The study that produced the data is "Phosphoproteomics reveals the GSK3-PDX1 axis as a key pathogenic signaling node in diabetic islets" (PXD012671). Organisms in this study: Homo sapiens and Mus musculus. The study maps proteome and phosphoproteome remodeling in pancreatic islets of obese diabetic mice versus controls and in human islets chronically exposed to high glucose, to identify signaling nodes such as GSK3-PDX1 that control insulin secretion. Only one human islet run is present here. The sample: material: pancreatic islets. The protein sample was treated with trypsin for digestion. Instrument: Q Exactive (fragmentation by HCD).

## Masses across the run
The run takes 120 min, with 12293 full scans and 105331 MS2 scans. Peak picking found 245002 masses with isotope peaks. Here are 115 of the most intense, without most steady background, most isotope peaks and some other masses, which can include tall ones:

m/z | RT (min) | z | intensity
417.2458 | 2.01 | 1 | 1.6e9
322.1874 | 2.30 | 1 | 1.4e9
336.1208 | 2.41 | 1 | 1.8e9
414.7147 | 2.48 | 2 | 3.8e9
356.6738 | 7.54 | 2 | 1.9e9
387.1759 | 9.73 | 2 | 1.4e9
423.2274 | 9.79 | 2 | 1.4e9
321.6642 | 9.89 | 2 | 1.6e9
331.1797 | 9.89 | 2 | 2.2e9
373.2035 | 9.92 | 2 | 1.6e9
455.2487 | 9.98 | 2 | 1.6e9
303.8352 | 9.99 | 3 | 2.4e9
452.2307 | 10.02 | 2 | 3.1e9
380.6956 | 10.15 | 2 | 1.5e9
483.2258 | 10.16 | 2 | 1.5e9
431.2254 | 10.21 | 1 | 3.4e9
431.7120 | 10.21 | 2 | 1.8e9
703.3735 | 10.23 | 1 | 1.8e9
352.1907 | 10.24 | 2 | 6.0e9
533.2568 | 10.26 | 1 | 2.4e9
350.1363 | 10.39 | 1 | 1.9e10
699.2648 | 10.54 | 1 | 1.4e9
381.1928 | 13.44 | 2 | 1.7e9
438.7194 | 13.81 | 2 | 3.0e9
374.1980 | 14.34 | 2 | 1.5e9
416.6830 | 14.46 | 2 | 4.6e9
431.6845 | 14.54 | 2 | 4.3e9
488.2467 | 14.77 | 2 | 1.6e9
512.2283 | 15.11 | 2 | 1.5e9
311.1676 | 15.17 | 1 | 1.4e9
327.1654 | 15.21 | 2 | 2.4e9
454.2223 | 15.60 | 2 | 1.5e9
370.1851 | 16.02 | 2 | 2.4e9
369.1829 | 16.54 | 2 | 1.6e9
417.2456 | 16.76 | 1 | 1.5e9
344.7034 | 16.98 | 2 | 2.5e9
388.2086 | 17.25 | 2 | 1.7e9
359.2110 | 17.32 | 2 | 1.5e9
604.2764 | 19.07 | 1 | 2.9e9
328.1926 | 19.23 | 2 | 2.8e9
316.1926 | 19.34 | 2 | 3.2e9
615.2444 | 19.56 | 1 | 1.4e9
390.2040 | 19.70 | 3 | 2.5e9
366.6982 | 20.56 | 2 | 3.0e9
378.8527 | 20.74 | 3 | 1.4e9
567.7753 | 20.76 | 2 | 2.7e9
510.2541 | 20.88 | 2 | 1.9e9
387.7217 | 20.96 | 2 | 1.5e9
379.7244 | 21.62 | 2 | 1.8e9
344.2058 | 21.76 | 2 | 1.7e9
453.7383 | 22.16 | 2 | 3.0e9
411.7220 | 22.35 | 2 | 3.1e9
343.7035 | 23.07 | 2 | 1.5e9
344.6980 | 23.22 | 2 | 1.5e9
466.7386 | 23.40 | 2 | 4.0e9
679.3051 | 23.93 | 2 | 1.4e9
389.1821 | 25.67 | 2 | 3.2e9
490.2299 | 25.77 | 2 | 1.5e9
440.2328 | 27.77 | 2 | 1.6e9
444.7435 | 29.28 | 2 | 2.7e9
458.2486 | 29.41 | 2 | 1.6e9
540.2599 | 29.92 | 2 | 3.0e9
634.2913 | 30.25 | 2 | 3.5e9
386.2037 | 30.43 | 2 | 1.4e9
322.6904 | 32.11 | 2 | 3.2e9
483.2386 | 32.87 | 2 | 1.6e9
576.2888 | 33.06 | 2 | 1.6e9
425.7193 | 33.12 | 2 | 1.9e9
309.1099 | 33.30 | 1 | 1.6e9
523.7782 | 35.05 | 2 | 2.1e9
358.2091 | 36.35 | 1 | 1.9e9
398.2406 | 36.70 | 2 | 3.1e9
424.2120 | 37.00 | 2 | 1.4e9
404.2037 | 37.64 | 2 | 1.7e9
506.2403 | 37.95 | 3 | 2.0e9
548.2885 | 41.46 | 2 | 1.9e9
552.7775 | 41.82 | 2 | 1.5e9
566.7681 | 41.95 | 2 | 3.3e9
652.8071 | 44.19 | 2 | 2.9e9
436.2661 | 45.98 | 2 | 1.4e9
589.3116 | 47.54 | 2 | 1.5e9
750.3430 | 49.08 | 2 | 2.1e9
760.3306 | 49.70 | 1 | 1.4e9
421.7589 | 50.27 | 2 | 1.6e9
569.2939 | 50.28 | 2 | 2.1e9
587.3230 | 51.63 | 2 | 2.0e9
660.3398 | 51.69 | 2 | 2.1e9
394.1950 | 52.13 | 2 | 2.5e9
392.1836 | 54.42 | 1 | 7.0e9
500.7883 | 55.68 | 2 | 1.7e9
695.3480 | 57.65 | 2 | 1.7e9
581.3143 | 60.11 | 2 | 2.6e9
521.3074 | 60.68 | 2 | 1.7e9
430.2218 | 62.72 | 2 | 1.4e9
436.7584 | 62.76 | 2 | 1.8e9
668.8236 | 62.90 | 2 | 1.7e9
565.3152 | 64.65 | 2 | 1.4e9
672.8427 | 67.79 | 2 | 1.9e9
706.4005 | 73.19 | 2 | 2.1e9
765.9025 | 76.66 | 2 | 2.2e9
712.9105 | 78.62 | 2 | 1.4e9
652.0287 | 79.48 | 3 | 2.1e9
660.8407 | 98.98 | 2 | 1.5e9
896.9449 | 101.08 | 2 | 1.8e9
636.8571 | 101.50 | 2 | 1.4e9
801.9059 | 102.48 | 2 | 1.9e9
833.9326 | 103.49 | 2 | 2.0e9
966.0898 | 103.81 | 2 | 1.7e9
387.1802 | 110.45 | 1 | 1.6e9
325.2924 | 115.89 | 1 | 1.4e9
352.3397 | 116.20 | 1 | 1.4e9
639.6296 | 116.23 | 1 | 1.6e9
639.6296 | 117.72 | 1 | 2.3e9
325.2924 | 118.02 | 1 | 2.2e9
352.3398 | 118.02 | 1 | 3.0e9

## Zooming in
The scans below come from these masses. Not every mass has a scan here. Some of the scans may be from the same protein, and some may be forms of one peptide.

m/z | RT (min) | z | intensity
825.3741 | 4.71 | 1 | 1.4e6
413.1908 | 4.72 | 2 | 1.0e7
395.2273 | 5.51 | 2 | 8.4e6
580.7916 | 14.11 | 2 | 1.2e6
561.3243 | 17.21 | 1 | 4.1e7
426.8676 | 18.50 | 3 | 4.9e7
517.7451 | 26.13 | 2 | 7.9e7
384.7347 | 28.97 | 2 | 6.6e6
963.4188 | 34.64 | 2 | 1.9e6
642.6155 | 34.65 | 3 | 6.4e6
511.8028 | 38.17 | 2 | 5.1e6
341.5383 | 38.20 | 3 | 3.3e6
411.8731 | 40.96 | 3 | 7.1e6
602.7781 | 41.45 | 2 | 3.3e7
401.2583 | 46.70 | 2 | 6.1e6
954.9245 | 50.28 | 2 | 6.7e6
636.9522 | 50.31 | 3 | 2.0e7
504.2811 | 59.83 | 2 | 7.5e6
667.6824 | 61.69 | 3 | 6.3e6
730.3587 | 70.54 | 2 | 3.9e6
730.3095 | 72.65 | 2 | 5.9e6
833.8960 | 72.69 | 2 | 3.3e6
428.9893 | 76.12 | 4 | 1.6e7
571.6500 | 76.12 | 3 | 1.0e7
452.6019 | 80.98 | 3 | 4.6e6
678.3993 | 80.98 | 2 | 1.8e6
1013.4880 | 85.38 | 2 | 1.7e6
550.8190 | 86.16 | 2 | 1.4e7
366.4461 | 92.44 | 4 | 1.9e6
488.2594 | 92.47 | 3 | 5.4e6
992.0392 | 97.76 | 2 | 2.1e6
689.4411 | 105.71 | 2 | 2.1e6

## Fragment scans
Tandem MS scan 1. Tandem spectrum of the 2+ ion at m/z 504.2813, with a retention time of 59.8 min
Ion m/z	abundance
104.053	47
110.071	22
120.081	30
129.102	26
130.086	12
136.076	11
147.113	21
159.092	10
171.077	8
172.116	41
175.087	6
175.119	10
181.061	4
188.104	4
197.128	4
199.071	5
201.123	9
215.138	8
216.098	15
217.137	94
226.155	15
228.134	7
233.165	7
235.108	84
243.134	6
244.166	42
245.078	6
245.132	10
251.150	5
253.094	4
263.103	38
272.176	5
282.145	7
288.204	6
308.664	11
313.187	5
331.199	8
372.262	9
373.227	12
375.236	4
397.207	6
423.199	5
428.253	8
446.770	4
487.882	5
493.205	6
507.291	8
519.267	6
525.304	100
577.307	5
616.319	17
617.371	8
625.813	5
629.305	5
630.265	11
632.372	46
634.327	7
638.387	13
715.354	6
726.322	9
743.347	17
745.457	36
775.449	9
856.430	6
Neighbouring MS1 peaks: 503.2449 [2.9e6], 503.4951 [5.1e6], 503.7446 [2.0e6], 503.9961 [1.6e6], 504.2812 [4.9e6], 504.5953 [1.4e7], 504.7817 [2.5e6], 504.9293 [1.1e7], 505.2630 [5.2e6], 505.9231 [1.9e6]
Putative IDs:
* DFLESIRK - 95%
From: Exocyst complex component 6 (EXOC6, Q8TAG9) (or a close relative)
Peak assignments:
147.113 y1+
632.372 y5+
745.457 y6+
446.770 y7++
263.103 b2+
129.102 y1-H2O+
130.086 y1-NH3+
235.108 a2+
120.081 imm(F)

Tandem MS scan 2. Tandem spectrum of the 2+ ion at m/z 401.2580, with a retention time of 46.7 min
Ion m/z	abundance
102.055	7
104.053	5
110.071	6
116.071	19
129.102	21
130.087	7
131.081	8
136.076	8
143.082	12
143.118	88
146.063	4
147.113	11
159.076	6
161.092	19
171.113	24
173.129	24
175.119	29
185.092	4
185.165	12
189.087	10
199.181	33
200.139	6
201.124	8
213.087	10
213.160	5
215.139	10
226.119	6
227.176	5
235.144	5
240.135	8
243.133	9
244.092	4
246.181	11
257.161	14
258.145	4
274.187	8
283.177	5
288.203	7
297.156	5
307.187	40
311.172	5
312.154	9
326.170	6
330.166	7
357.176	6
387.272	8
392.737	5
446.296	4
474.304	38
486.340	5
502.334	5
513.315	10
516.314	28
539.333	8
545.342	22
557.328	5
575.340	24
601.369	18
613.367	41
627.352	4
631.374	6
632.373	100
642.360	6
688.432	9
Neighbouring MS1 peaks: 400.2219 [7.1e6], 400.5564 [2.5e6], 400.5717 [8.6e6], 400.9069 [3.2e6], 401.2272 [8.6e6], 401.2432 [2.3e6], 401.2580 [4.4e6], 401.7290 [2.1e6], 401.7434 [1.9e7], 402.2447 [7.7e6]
Putative IDs:
* LIETVVK - 90%
From: Exocyst complex component 6 (EXOC6, Q8TAG9)
Peak assignments:
147.113 y1+
246.181 y2+
446.296 y4+
575.340 y5+
227.176 b2+
129.102 y1-H2O+
130.087 y1-NH3+
215.139 y4-NH3++
557.328 y5-H2O+
199.181 a2+
102.055 imm(E)

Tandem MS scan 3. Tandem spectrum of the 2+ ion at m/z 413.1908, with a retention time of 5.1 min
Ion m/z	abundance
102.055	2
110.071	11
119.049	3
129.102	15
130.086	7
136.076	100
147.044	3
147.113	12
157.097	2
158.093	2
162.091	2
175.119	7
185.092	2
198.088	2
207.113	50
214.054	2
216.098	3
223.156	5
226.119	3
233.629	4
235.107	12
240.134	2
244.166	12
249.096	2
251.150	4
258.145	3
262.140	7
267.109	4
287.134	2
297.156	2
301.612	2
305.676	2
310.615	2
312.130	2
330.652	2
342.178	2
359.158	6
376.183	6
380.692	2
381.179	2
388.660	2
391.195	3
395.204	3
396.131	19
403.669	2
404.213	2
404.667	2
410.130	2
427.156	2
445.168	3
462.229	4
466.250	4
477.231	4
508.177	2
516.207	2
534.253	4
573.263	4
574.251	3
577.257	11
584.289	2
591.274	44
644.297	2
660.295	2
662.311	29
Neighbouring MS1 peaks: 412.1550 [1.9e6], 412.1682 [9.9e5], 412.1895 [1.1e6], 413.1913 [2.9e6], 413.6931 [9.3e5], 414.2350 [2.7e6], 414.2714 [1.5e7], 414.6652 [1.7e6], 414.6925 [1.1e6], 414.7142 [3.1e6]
Putative IDs:
* YAGGTNDK - 99%
From: Heme-binding protein 1 (HEBP1, Q9NRV9)
Peak assignments:
147.113 y1+
262.140 y2+
376.183 y3+
477.231 y4+
534.253 y5+
591.274 y6+
662.311 y7+
235.107 b2+
129.102 y1-H2O+
130.086 y1-NH3+
359.158 y3-NH3+
573.263 y6-H2O+
574.251 y6-NH3+
287.134 y6-H2O++
644.297 y7-H2O+
207.113 a2+
198.088 internal TN-H2O
216.098 internal TN
136.076 imm(Y)

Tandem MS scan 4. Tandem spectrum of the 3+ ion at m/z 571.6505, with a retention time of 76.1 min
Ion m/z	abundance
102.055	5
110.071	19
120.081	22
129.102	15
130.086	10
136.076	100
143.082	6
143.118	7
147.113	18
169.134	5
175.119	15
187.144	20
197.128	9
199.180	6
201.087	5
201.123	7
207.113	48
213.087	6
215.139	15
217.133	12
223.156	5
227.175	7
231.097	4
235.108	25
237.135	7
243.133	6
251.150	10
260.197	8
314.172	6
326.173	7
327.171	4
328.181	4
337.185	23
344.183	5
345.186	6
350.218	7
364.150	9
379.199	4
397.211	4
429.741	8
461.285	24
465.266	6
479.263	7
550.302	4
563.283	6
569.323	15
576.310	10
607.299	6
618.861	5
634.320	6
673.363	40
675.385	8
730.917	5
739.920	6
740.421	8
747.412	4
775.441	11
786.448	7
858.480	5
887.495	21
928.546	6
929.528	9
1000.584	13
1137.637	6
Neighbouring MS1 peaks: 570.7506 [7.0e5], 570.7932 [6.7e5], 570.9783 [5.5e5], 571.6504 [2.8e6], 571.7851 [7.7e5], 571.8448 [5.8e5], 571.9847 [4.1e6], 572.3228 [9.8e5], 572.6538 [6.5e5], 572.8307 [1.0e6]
Putative IDs:
* YAEIVHLTLPDGTKR - 99%
From: V-type proton ATPase subunit B, brain isoform (ATP6V1B2, P21281)
Peak assignments:
175.119 y1+
461.285 y4+
673.363 y6+
337.185 y6++
786.448 y7+
887.495 y8+
1000.584 y9+
618.861 y11++
739.920 y13++
775.441 y14++
235.108 b2+
364.150 b3+
576.310 b5+
1137.637 b10+
569.323 b10++
328.181 y6-H2O++
730.917 y13-H2O++
207.113 a2+
187.144 internal LT-CO
197.128 internal LT-H2O
201.087 internal AE
213.087 internal PD
215.139 internal LT
223.156 internal HL-CO
237.135 internal VH
243.133 internal EI
251.150 internal HL
314.172 internal AEI
326.173 internal LPD
350.218 internal IVH
479.263 internal EIVH
102.055 imm(E)
110.071 imm(H)
136.076 imm(Y)
740.421 y13++ iso1

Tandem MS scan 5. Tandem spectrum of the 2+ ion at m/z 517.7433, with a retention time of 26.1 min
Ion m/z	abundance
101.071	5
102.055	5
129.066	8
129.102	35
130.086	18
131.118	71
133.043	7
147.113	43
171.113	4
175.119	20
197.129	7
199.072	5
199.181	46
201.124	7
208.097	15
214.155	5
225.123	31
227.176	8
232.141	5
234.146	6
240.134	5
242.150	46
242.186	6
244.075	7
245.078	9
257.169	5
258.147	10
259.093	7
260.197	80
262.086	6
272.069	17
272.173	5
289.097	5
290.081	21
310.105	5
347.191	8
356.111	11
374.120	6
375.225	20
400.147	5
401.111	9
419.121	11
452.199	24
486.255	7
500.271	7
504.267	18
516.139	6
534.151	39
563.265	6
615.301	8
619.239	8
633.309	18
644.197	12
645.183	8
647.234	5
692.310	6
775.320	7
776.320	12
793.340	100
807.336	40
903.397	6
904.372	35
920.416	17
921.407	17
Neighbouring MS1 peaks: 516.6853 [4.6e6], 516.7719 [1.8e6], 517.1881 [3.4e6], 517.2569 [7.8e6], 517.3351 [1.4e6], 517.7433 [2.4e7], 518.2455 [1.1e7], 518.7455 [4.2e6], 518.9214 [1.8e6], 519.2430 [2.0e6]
Putative IDs:
* QC[Carbamidomethyl]IEEVEK - 99%
From: Active breakpoint cluster region-related protein (Abr, Q5SSL4, Mus musculus)
Peak assignments:
147.113 y1+
375.225 y3+
504.267 y4+
633.309 y5+
289.097 b2+
129.102 y1-H2O+
130.086 y1-NH3+
258.147 y2-H2O+
486.255 y4-H2O+
615.301 y5-H2O+
272.069 b2-NH3+
101.071 a1+
102.055 imm(E)
133.043 imm(C(cam))

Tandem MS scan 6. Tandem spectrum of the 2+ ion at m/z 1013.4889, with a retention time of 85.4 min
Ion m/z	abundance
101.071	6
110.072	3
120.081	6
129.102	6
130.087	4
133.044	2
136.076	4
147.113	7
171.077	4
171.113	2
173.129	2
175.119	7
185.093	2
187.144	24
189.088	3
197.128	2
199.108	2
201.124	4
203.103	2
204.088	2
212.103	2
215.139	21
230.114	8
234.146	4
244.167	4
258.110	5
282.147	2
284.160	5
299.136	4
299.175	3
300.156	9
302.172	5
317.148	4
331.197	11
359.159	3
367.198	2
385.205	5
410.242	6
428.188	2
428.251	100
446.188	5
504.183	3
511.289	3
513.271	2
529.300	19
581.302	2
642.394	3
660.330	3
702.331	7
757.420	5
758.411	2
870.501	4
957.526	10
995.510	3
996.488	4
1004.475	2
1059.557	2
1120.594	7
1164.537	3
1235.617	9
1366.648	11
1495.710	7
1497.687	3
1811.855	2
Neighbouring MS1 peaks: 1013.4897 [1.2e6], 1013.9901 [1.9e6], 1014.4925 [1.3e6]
Putative IDs:
* TLSTQEMDYSLDITPPSK - 99%
From: Tandem C2 domains nuclear protein (TC2N, Q8N9U0)
Peak assignments:
147.113 y1+
234.146 y2+
331.197 y3+
428.251 y4+
529.300 y5+
642.394 y6+
757.420 y7+
870.501 y8+
957.526 y9+
1120.594 y10+
1235.617 y11+
1366.648 y12+
1495.710 y13+
1811.855 y16+
215.139 b2+
302.172 b3+
660.330 b6+
1497.687 b13+
129.102 y1-H2O+
130.087 y1-NH3+
410.242 y4-H2O+
511.289 y5-H2O+
197.128 b2-H2O+
284.160 b3-H2O+
385.205 b4-H2O+
513.271 b5-H2O+
187.144 a2+
1004.475 precursor-H2O++
171.077 internal ST-H2O
171.113 internal TP-CO
173.129 internal LS-CO
185.093 internal PS
189.088 internal ST
199.108 internal TP
201.124 internal LS
212.103 internal TQ-H2O
230.114 internal TQ
258.110 internal QE
282.147 internal PPS
299.136 internal STQ-H2O
317.148 internal STQ
359.159 internal TQE
446.188 internal STQE
101.071 imm(Q)
136.076 imm(Y)

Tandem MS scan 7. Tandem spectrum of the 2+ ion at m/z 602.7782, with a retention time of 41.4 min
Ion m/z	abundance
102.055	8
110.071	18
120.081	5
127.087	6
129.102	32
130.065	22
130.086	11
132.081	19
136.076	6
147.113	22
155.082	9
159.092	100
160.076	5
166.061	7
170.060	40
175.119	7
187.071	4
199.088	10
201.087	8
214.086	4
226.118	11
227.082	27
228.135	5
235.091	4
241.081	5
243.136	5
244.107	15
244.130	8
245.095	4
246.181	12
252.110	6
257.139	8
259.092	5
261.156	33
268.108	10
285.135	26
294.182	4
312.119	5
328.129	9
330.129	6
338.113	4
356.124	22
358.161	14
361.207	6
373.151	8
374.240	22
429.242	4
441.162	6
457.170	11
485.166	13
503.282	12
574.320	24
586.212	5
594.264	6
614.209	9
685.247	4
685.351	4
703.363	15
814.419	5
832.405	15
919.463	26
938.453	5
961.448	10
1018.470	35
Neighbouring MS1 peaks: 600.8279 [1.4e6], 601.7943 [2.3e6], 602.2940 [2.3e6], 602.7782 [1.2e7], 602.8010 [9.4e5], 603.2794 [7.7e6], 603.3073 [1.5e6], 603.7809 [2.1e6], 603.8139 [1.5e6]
Putative IDs:
* WGEEEAELNK - 99%
From: Cysteine--tRNA ligase, cytoplasmic (CARS1, P49589)
Peak assignments:
147.113 y1+
261.156 y2+
374.240 y3+
503.282 y4+
574.320 y5+
703.363 y6+
832.405 y7+
961.448 y8+
1018.470 y9+
244.107 b2+
373.151 b3+
129.102 y1-H2O+
130.086 y1-NH3+
244.130 y2-NH3+
685.351 y6-H2O+
594.264 precursor-NH3++
187.071 internal GE
201.087 internal EA
228.135 internal LN
241.081 internal EE-H2O
243.136 internal EL
259.092 internal EE
312.119 internal EEA-H2O
330.129 internal EEA
102.055 imm(E)
159.092 imm(W)

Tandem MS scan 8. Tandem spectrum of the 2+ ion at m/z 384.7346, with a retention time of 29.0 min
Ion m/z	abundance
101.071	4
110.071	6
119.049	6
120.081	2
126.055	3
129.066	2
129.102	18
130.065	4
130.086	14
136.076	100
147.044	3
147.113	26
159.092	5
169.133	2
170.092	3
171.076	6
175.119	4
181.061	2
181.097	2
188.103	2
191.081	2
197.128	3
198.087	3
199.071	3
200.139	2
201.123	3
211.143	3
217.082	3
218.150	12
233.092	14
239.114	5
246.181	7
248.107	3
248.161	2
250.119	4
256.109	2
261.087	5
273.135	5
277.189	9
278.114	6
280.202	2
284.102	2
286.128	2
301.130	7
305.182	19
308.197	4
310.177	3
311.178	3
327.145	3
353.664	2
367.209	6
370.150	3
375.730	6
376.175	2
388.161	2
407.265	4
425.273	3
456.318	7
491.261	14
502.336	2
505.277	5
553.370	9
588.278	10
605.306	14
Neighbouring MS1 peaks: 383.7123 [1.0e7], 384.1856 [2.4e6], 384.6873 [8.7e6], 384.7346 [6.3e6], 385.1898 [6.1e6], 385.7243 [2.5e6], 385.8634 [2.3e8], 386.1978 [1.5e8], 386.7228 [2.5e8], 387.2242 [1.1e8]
Putative IDs:
* QSPPIVK - 95%
From: Solute carrier family 41 member 3 (SLC41A3, Q96GZ6)
Peak assignments:
147.113 y1+
246.181 y2+
456.318 y4+
553.370 y5+
277.189 y5++
129.102 y1-H2O+
130.086 y1-NH3+
198.087 b2-H2O+
199.071 b2-NH3+
505.277 b5-H2O+
101.071 a1+
188.103 a2+
375.730 precursor-H2O++
308.197 internal PPI
407.265 internal PPIV

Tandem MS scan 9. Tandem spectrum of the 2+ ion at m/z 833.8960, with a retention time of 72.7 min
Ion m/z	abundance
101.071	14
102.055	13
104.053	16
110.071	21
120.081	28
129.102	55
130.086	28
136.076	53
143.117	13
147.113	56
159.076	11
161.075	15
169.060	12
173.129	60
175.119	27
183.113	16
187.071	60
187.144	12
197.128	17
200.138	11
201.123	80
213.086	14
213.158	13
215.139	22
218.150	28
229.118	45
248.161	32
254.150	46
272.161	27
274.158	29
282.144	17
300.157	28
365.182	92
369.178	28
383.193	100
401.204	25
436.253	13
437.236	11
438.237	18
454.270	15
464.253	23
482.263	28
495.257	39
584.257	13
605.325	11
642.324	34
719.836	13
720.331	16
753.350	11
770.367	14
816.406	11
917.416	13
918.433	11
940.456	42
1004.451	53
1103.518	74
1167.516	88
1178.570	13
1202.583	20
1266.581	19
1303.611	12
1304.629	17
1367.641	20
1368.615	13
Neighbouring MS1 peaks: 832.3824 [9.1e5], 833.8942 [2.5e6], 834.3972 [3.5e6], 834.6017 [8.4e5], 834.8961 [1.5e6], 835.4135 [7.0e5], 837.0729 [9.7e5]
Putative IDs:
* EGITVYSM[Oxidation]QFGGYAK - 99%
From: Heme-binding protein 1 (HEBP1, Q9NRV9)
Peak assignments:
147.113 y1+
218.150 y2+
438.237 y4+
495.257 y5+
642.324 y6+
917.416 y8+
1004.451 y9+
1167.516 y10+
584.257 y10++
1266.581 y11+
1367.641 y12+
187.071 b2+
300.157 b3+
401.204 b4+
129.102 y1-H2O+
130.086 y1-NH3+
200.138 y2-H2O+
201.123 y2-NH3+
753.350 y7-NH3+
940.456 y9-CH4SO+
1103.518 y10-CH4SO+
1202.583 y11-CH4SO+
169.060 b2-H2O+
282.144 b3-H2O+
383.193 b4-H2O+
482.263 b5-H2O+
102.055 a1+
159.076 a2+
272.161 a3+
187.144 internal IT-CO
197.128 internal IT-H2O
215.139 internal IT
101.071 imm(Q)
104.053 imm(M)
120.081 imm(F)
136.076 imm(Y)

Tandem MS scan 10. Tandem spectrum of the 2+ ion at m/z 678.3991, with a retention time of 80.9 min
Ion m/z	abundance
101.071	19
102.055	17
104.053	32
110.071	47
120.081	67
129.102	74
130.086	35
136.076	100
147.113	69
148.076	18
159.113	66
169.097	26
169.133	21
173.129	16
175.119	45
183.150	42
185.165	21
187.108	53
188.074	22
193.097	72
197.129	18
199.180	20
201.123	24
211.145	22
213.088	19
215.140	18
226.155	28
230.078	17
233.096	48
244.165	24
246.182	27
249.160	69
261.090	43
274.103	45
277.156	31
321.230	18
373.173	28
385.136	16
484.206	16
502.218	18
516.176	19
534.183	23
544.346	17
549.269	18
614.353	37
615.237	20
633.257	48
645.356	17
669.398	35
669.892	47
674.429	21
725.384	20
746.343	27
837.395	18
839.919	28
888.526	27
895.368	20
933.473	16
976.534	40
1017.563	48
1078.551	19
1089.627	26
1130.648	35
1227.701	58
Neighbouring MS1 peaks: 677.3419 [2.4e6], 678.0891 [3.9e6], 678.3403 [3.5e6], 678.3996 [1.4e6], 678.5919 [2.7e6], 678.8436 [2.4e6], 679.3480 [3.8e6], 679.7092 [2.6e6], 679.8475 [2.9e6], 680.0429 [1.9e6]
Putative IDs:
* KPIEDVLLSSVR - 99%
From: Phosducin-like protein 3 (PDCL3, Q9H2J4)
Peak assignments:
175.119 y1+
674.429 y6+
888.526 y8+
1017.563 y9+
1130.648 y10+
1227.701 y11+
614.353 y11++
226.155 b2+
321.230 b3-H2O+
669.398 precursor-H2O++
669.892 precursor-NH3++
102.055 imm(E)
Looks chimeric with: METGDVIVSVNDTC[Carbamidomethyl]VLGHTHAQVVK [z=4] - y1+ 147.113, y2+ 246.182, b2+ 261.090, y5+ 544.346, b6+ 633.257, b7+ 746.343, y9+ 976.534, y10+ 1089.627

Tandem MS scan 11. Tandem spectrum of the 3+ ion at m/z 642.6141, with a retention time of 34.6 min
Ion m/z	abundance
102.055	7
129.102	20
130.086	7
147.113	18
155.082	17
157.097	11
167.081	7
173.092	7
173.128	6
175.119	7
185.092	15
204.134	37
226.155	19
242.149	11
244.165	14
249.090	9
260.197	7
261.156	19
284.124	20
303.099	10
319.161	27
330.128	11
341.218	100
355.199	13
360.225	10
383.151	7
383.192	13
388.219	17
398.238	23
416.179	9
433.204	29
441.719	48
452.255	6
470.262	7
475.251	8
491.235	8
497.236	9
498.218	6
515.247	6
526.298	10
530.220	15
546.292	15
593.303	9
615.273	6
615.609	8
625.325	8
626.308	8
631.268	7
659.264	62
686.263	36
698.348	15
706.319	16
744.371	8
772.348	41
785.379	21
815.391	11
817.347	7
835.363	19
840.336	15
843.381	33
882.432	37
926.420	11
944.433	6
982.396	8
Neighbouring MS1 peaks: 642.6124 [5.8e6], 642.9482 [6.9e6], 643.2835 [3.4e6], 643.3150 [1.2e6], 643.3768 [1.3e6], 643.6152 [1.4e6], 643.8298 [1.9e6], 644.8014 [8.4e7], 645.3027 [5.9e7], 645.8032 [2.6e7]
Putative IDs:
* EREDEIATM[Oxidation]EC[Carbamidomethyl]INN[Deamidated]GK - 99%
From: 4-trimethylaminobutyraldehyde dehydrogenase (ALDH9A1, P49189)
Peak assignments:
147.113 y1+
204.134 y2+
319.161 y3+
433.204 y4+
546.292 y5+
706.319 y6+
835.363 y7+
982.396 y8+
530.220 b4+
659.264 b5+
772.348 b6+
843.381 b7+
944.433 b8+
129.102 y1-H2O+
130.086 y1-NH3+
416.179 y4-NH3+
817.347 y7-H2O+
926.420 b8-H2O+
102.055 a1+
631.268 a5+
815.391 a7+

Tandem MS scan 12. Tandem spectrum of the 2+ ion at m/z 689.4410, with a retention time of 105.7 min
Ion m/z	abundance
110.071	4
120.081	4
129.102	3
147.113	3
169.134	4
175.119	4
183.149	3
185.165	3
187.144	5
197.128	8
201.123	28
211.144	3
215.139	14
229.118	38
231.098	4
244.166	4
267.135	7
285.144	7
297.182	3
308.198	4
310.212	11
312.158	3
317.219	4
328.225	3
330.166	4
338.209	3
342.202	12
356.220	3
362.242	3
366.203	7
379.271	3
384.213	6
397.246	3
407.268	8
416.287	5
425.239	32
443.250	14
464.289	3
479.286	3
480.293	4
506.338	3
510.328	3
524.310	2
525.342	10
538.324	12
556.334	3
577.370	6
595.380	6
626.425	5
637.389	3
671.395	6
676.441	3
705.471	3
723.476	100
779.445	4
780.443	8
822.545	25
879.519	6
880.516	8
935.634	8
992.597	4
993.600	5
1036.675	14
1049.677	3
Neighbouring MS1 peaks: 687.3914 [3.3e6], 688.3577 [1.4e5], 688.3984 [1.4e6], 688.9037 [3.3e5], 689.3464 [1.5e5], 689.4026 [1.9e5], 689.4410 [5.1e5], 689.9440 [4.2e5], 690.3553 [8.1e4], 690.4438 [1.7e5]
Putative IDs:
* DLLTLVPPLVGLK - 99%
From: Solute carrier family 41 member 3 (SLC41A3, Q96GZ6)
Peak assignments:
147.113 y1+
317.219 y3+
416.287 y4+
626.425 y6+
723.476 y7+
362.242 y7++
822.545 y8+
935.634 y9+
1036.675 y10+
229.118 b2+
342.202 b3+
443.250 b4+
556.334 b5+
129.102 y1-H2O+
510.328 y10-NH3++
425.239 b4-H2O+
538.324 b5-H2O+
637.389 b6-H2O+
201.123 a2+
169.134 internal VP-CO
183.149 internal PL-CO
187.144 internal LT-CO
197.128 internal VP
211.144 internal PL
215.139 internal LT
308.198 internal PPL
310.212 internal LVP
328.225 internal LLT
407.268 internal LVPP
464.289 internal PPLVG
577.370 internal PPLVGL

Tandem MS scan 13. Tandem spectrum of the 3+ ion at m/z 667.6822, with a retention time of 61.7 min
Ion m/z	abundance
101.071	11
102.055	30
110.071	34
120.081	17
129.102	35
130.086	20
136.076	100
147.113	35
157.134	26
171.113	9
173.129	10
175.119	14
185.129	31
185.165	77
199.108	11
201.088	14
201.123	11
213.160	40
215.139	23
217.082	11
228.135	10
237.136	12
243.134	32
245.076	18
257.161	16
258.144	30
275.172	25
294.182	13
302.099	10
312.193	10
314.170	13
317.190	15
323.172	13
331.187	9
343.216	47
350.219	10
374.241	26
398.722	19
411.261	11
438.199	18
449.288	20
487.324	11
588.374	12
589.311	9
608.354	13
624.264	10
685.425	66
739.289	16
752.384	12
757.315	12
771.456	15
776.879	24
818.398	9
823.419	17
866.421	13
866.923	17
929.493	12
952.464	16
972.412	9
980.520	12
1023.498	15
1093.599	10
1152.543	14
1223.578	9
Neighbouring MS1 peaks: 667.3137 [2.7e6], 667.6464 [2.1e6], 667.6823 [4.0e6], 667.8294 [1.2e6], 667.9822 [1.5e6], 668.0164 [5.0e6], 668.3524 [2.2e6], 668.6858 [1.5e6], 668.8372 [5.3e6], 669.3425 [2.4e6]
Putative IDs:
* VLVHPPQDGEDEPTLVQK - 99%
From: ATP-dependent Clp protease proteolytic subunit, mitochondrial (CLPP, Q16740)
Peak assignments:
147.113 y1+
275.172 y2+
374.241 y3+
487.324 y4+
588.374 y5+
685.425 y6+
343.216 y6++
929.493 y8+
776.879 y14++
213.160 b2+
449.288 b4+
771.456 b7+
129.102 y1-H2O+
130.086 y1-NH3+
257.161 y2-H2O+
258.144 y2-NH3+
185.165 a2+
294.182 internal PTL-H2O
302.099 internal DGE
312.193 internal PTL
323.172 internal PPQ
350.219 internal LVH
411.261 internal PTLV
438.199 internal PPQD
624.264 internal PPQDGE
101.071 imm(Q)
102.055 imm(E)
110.071 imm(H)

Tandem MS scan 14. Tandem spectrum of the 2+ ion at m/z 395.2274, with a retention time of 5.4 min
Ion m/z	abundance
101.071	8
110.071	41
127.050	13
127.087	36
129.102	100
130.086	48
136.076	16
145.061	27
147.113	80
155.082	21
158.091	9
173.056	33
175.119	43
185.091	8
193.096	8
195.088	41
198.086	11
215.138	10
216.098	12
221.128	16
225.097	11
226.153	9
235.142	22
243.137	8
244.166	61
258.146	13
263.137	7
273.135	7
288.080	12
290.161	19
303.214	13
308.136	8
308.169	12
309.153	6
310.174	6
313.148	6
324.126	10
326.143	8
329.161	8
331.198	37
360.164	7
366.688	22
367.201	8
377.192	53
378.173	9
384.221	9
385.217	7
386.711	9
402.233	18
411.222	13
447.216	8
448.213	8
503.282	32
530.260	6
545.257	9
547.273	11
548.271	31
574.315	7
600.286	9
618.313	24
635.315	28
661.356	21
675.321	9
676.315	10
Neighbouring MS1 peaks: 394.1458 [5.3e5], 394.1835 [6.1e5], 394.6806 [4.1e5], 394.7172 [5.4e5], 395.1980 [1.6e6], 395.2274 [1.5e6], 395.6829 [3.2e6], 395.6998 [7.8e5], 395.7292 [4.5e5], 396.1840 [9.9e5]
Putative IDs:
* KLTGGADK - 98%
From: Nuclear protein localization protein 4 homolog (NPLOC4, Q8TAT6)
Peak assignments:
147.113 y1+
447.216 y5+
548.271 y6+
661.356 y7+
129.102 y1-H2O+
130.086 y1-NH3+
530.260 y6-H2O+
386.711 precursor-NH3++

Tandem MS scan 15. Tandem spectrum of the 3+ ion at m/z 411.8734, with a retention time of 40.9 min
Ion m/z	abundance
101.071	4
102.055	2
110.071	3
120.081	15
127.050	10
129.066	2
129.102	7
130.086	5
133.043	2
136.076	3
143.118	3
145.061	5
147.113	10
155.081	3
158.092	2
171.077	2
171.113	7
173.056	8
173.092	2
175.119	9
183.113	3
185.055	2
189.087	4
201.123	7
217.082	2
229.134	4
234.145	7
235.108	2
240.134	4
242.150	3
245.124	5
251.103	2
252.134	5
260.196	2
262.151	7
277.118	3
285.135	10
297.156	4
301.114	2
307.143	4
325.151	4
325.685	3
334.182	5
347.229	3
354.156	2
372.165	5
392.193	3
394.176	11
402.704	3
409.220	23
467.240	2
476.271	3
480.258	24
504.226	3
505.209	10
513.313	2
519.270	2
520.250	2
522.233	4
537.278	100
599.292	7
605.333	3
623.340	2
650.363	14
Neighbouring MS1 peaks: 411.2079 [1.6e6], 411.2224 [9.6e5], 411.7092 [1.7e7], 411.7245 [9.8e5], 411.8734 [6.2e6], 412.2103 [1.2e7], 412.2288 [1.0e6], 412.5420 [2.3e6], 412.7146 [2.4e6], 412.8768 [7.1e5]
Putative IDs: no confident match

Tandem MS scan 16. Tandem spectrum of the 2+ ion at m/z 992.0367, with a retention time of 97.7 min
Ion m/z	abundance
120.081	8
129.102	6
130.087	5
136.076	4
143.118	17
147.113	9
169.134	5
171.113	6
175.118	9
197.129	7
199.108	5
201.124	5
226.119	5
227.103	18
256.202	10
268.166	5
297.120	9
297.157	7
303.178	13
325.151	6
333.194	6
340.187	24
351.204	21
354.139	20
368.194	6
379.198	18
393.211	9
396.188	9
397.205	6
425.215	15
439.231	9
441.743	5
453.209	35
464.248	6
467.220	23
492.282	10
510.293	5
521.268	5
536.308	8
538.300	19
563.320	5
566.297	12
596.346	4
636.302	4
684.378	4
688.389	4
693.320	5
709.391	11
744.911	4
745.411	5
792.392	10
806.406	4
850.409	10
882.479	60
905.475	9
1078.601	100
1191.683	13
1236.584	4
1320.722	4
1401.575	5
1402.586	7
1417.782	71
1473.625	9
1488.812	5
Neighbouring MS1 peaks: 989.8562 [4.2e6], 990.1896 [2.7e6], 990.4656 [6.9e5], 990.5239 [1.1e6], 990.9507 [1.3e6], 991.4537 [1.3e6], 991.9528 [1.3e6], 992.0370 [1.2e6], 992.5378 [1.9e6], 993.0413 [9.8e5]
Putative IDs:
* GIVN[Ammonia-loss]GAAPELPVPTGGPAVGAR - 35%
From: V-type proton ATPase subunit B, brain isoform (ATP6V1B2, P21281), if the peptide is right
Peak assignments:
175.118 y1+
303.178 y3+
684.378 y8+
882.479 y10+
1078.601 y12+
1191.683 y13+
596.346 y13++
1320.722 y14+
1417.782 y15+
709.391 y15++
1488.812 y16+
744.911 y16++
171.113 b2+
566.297 b7+
792.392 b9+
905.475 b10+
143.118 a2+
538.300 a7+
169.134 internal PV-CO
197.129 internal PV
199.108 internal PT
226.119 internal GPA
227.103 internal PE
268.166 internal PAV
297.120 internal N[Ammonia-loss]GAA
297.157 internal GAAP
325.151 internal VN[Ammonia-loss]GA
340.187 internal PEL
536.308 internal PELPV
745.411 y16++ iso1

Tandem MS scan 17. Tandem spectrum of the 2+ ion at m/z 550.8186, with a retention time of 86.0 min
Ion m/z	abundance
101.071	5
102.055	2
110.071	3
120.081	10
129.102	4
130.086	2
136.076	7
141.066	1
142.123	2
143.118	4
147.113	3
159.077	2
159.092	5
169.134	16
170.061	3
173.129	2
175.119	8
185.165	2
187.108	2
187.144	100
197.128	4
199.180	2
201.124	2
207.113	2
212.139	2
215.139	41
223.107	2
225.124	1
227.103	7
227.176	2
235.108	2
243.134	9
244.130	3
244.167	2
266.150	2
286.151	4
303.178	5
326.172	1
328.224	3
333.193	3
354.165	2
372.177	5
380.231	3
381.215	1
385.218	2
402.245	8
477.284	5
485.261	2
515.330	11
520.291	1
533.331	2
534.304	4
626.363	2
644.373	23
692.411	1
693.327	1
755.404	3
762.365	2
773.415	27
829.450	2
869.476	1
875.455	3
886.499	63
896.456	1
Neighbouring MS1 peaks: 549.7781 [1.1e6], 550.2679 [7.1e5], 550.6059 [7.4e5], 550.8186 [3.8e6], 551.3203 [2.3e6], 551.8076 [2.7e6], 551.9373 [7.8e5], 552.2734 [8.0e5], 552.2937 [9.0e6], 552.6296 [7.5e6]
Putative IDs:
* TILEELVQR - 99%
From: UDP-glucuronosyltransferase 2B15 (UGT2B15, P54855) (or a close relative)
Peak assignments:
175.119 y1+
303.178 y2+
402.245 y3+
515.330 y4+
644.373 y5+
773.415 y6+
886.499 y7+
215.139 b2+
328.224 b3+
286.151 y2-NH3+
385.218 y3-NH3+
626.363 y5-H2O+
755.404 y6-H2O+
869.476 y7-NH3+
197.128 b2-H2O+
187.144 a2+
199.180 internal IL-CO
225.124 internal LE-H2O
227.176 internal IL
243.134 internal LE
354.165 internal LEE-H2O
372.177 internal LEE
485.261 internal ILEE
101.071 imm(Q)
102.055 imm(E)

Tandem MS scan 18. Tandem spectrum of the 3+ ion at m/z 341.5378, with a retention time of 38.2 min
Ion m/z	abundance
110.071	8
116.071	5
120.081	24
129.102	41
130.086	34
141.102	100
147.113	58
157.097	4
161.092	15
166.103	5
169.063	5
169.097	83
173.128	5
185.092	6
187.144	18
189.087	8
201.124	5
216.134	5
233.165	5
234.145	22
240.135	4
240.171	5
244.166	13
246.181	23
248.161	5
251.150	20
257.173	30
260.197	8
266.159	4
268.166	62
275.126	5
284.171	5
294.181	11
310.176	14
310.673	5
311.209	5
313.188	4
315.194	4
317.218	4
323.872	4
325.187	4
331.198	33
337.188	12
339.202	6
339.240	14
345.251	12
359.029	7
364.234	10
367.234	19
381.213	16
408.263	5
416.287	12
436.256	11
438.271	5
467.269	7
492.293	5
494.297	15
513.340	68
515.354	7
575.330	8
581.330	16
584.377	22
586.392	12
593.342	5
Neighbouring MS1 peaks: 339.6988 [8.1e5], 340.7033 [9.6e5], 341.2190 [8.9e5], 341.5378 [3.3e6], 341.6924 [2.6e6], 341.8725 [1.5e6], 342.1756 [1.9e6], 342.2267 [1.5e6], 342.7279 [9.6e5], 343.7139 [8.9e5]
Putative IDs:
* LHLQTVPSK - 99%
From: Small ribosomal subunit protein uS3m (MRPS24, Q96EL2)
Peak assignments:
147.113 y1+
234.145 y2+
331.198 y3+
166.103 y3++
266.159 y5++
251.150 b2+
364.234 b3+
492.293 b4+
593.342 b5+
129.102 y1-H2O+
130.086 y1-NH3+
216.134 y2-H2O+
313.188 y3-H2O+
157.097 y3-H2O++
575.330 b5-H2O+
110.071 imm(H)
Looks chimeric with: APPAVVK [z=2] - b2+ 169.097, y2+ 246.181, b4+ 337.188, y3+ 345.251, y4+ 416.287, b5+ 436.256, y5+ 513.340

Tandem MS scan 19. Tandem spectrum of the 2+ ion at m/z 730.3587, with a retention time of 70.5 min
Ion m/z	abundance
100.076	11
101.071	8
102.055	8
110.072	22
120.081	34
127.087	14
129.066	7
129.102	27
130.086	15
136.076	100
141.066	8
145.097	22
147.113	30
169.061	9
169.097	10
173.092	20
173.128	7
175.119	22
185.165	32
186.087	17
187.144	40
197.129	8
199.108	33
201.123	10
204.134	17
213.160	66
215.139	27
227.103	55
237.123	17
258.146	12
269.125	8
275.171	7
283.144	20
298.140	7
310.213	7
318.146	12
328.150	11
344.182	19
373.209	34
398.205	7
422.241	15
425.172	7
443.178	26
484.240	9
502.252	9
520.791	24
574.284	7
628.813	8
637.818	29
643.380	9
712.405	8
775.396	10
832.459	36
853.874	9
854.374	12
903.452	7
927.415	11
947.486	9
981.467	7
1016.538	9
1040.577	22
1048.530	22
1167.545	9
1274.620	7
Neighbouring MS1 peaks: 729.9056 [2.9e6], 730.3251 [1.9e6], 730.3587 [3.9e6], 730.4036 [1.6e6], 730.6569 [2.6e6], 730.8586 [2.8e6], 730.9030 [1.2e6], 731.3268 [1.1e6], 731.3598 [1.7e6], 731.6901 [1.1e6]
Putative IDs:
* ANPETDPEALFQK - 99%
From: SAGA-associated factor 29 (SGF29, Q96ES7)
Peak assignments:
147.113 y1+
275.171 y2+
422.241 y3+
832.459 y7+
947.486 y8+
1048.530 y9+
1274.620 y11+
637.818 y11++
186.087 b2+
283.144 b3+
129.102 y1-H2O+
130.086 y1-NH3+
258.146 y2-NH3+
628.813 y11-H2O++
169.061 b2-NH3+
298.140 internal PEA
328.150 internal PET
443.178 internal PETD
101.071 imm(Q)
102.055 imm(E)
120.081 imm(F)
Looks chimeric with: TIEVLQLQDQGSK [z=2] - b2+ 215.139, b3+ 344.182, y7+ 775.396, y8+ 903.452, y9+ 1016.538

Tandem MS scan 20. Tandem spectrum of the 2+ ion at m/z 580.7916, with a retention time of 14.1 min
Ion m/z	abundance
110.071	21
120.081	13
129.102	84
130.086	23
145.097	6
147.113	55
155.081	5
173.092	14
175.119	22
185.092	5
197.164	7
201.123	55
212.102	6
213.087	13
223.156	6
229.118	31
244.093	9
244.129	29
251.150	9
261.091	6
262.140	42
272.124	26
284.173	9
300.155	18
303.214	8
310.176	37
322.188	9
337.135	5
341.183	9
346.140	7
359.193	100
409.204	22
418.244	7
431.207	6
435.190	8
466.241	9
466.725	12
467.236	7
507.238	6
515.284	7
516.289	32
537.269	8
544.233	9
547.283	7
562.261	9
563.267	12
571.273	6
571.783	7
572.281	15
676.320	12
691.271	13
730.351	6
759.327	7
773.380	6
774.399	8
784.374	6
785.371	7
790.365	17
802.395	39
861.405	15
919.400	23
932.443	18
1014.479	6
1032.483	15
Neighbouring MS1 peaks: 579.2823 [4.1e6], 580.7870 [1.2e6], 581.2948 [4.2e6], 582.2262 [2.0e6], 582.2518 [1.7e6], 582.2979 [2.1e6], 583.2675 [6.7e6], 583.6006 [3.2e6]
Putative IDs:
* KLNETTDPDK - 99%
From: Cysteine--tRNA ligase, cytoplasmic (CARS1, P49589)
Peak assignments:
147.113 y1+
262.140 y2+
359.193 y3+
676.320 y6+
919.400 y8+
1032.483 y9+
802.395 b7+
1014.479 b9+
129.102 y1-H2O+
130.086 y1-NH3+
244.129 y2-H2O+
341.183 y3-H2O+
785.371 b7-NH3+
774.399 a7+
571.783 precursor-H2O++
572.281 precursor-NH3++

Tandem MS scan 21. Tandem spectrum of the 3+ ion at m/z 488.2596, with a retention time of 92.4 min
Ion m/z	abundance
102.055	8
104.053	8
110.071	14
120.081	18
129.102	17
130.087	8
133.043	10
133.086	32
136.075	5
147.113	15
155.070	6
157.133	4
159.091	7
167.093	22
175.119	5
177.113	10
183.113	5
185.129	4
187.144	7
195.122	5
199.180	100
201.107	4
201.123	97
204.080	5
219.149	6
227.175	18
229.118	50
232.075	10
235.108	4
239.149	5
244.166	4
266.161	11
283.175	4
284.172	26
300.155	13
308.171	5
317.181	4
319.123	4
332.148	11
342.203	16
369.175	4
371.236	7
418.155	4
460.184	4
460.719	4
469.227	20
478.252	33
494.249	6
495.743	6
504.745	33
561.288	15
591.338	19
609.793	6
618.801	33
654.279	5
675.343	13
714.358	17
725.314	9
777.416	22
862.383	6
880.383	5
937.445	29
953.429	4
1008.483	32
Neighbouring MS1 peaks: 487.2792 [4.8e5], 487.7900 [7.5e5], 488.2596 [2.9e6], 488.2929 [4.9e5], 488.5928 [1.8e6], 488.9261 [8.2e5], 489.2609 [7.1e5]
Putative IDs:
* LLDIC[Carbamidomethyl]AAM[Oxidation]GLLEK - 98%
From: Probable bifunctional dTTP/UTP pyrophosphatase/methyltransferase protein (ASMTL, O95671)
Peak assignments:
147.113 y1+
195.122 y3++
777.416 y7+
1008.483 y9+
504.745 y9++
561.288 y10++
618.801 y11++
675.343 y12++
227.175 b2+
342.203 b3+
129.102 y1-H2O+
130.087 y1-NH3+
495.743 y9-H2O++
609.793 y11-H2O++
199.180 a2+
460.184 internal DIC[Carbamidomethyl]A
102.055 imm(E)
104.053 imm(M)
133.043 imm(C(cam))

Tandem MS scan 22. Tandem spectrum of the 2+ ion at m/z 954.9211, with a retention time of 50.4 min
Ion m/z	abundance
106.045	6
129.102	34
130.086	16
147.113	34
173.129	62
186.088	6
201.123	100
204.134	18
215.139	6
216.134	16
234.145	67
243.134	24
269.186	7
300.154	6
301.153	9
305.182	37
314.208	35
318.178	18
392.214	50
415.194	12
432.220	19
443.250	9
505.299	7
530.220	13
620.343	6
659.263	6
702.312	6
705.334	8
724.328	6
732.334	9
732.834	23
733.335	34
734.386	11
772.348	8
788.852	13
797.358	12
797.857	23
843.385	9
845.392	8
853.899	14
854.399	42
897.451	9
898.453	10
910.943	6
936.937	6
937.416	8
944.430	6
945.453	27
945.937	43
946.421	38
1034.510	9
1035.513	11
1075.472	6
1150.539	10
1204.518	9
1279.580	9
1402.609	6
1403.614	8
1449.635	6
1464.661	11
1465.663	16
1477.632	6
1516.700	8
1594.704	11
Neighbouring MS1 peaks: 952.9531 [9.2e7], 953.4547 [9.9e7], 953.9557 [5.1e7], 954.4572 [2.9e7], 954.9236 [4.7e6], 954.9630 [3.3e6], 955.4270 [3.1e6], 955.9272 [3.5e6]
Relative to scan 11, the neutral mass is about 16.99 Da lighter. Recurring here: that scan's b4+, b5+, b6+, b7+, b8+, y1+ and y2+.
Putative IDs:
* EREDEIATMEC[Carbamidomethyl]INNGK - 90%
From: 4-trimethylaminobutyraldehyde dehydrogenase (ALDH9A1, P49189)
Peak assignments:
147.113 y1+
204.134 y2+
318.178 y3+
432.220 y4+
705.334 y6+
415.194 b3+
530.220 b4+
659.263 b5+
772.348 b6+
843.385 b7+
944.430 b8+
1075.472 b9+
1204.518 b10+
1477.632 b12+
129.102 y1-H2O+
130.086 y1-NH3+
301.153 y3-NH3+
1449.635 a12+

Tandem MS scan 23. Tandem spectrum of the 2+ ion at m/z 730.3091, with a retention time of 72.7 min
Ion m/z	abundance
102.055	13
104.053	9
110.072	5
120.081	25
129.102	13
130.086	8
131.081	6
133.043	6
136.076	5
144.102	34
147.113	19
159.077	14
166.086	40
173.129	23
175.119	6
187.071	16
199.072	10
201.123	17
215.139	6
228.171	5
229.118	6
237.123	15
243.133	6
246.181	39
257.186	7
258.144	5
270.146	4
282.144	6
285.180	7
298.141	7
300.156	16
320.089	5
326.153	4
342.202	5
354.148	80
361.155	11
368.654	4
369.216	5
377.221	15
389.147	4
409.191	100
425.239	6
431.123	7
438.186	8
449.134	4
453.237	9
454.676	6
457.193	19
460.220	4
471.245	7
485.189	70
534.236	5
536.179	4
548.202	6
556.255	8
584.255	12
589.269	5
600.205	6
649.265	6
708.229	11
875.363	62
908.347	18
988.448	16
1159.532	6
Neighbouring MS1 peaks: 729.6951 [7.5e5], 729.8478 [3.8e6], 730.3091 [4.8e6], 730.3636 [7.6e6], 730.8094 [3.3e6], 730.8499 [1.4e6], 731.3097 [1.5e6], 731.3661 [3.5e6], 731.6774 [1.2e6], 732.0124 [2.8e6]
Putative IDs:
* TVC[Carbamidomethyl]VEM[Oxidation]GDVESAF - 99%
From: 4-trimethylaminobutyraldehyde dehydrogenase (ALDH9A1, P49189)
Peak assignments:
166.086 y1+
237.123 y2+
201.123 b2+
361.155 b3+
460.220 b4+
589.269 b5+
908.347 b8+
173.129 a2+
102.055 imm(E)
104.053 imm(M)
120.081 imm(F)
133.043 imm(C(cam))

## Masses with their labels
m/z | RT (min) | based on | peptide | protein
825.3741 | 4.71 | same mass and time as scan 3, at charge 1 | YAGGTNDK | HEBP1
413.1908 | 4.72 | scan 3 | YAGGTNDK | HEBP1
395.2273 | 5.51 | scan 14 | KLTGGADK | NPLOC4
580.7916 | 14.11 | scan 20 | KLNETTDPDK | CARS1
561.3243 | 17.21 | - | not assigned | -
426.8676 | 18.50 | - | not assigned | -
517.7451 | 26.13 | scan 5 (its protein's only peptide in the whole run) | QC[Carbamidomethyl]IEEVEK | Abr (rests on one peptide)
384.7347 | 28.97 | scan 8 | QSPPIVK | SLC41A3
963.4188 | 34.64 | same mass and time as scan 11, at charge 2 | EREDEIATM[Oxidation]EC[Carbamidomethyl]INN[Deamidated]GK | ALDH9A1
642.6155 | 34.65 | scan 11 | EREDEIATM[Oxidation]EC[Carbamidomethyl]INN[Deamidated]GK | ALDH9A1
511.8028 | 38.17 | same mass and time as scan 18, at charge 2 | LHLQTVPSK | MRPS24
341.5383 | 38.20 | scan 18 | LHLQTVPSK | MRPS24
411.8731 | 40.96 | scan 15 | not assigned | -
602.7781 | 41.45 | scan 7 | WGEEEAELNK | CARS1
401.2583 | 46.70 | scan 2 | LIETVVK | EXOC6
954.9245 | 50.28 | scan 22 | EREDEIATMEC[Carbamidomethyl]INNGK | ALDH9A1
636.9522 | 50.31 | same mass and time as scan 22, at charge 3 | EREDEIATMEC[Carbamidomethyl]INNGK | ALDH9A1
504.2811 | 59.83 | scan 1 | DFLESIRK | EXOC6 (or a close relative)
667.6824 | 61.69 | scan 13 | VLVHPPQDGEDEPTLVQK | CLPP
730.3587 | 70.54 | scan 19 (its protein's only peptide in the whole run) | ANPETDPEALFQK | SGF29 (rests on one peptide)
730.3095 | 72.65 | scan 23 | TVC[Carbamidomethyl]VEM[Oxidation]GDVESAF | ALDH9A1
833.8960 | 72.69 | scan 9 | EGITVYSM[Oxidation]QFGGYAK | HEBP1
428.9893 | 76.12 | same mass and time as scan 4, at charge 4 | YAEIVHLTLPDGTKR | ATP6V1B2
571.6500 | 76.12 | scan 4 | YAEIVHLTLPDGTKR | ATP6V1B2
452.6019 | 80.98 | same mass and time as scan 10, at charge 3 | KPIEDVLLSSVR | PDCL3
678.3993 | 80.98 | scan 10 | KPIEDVLLSSVR | PDCL3
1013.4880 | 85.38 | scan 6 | TLSTQEMDYSLDITPPSK | TC2N
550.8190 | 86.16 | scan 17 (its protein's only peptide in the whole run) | TILEELVQR | UGT2B15 (or a close relative) (rests on one peptide)
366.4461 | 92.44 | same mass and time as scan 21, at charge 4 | LLDIC[Carbamidomethyl]AAM[Oxidation]GLLEK | ASMTL
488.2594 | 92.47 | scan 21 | LLDIC[Carbamidomethyl]AAM[Oxidation]GLLEK | ASMTL
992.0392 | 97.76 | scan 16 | GIVN[Ammonia-loss]GAAPELPVPTGGPAVGAR (only a guess) | ATP6V1B2, if the peptide is right
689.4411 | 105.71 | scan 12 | DLLTLVPPLVGLK | SLC41A3

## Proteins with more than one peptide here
- Scans 1 and 2: 2 peptides of Exocyst complex component 6 (EXOC6, Q8TAG9). These scans cover residues 202-209 and 785-791 of its 804 residues. 1 of the peptides could also come from a close relative.
- Scans 3 and 9: 2 peptides of Heme-binding protein 1 (HEBP1, Q9NRV9). These scans cover residues 65-72 and 126-140 of its 189 residues.
- Scans 7 and 20: 2 peptides of Cysteine--tRNA ligase, cytoplasmic (CARS1, P49589). These scans cover residues 139-148 and 483-492 of its 748 residues.
- Scans 8 and 12: 2 peptides of Solute carrier family 41 member 3 (SLC41A3, Q96GZ6). These scans cover residues 101-113 and 274-280 of its 507 residues.
- Scans 11, 22 and 23: 2 peptides of 4-trimethylaminobutyraldehyde dehydrogenase (ALDH9A1, P49189). These scans cover residues 86-101 and 482-494 of its 494 residues.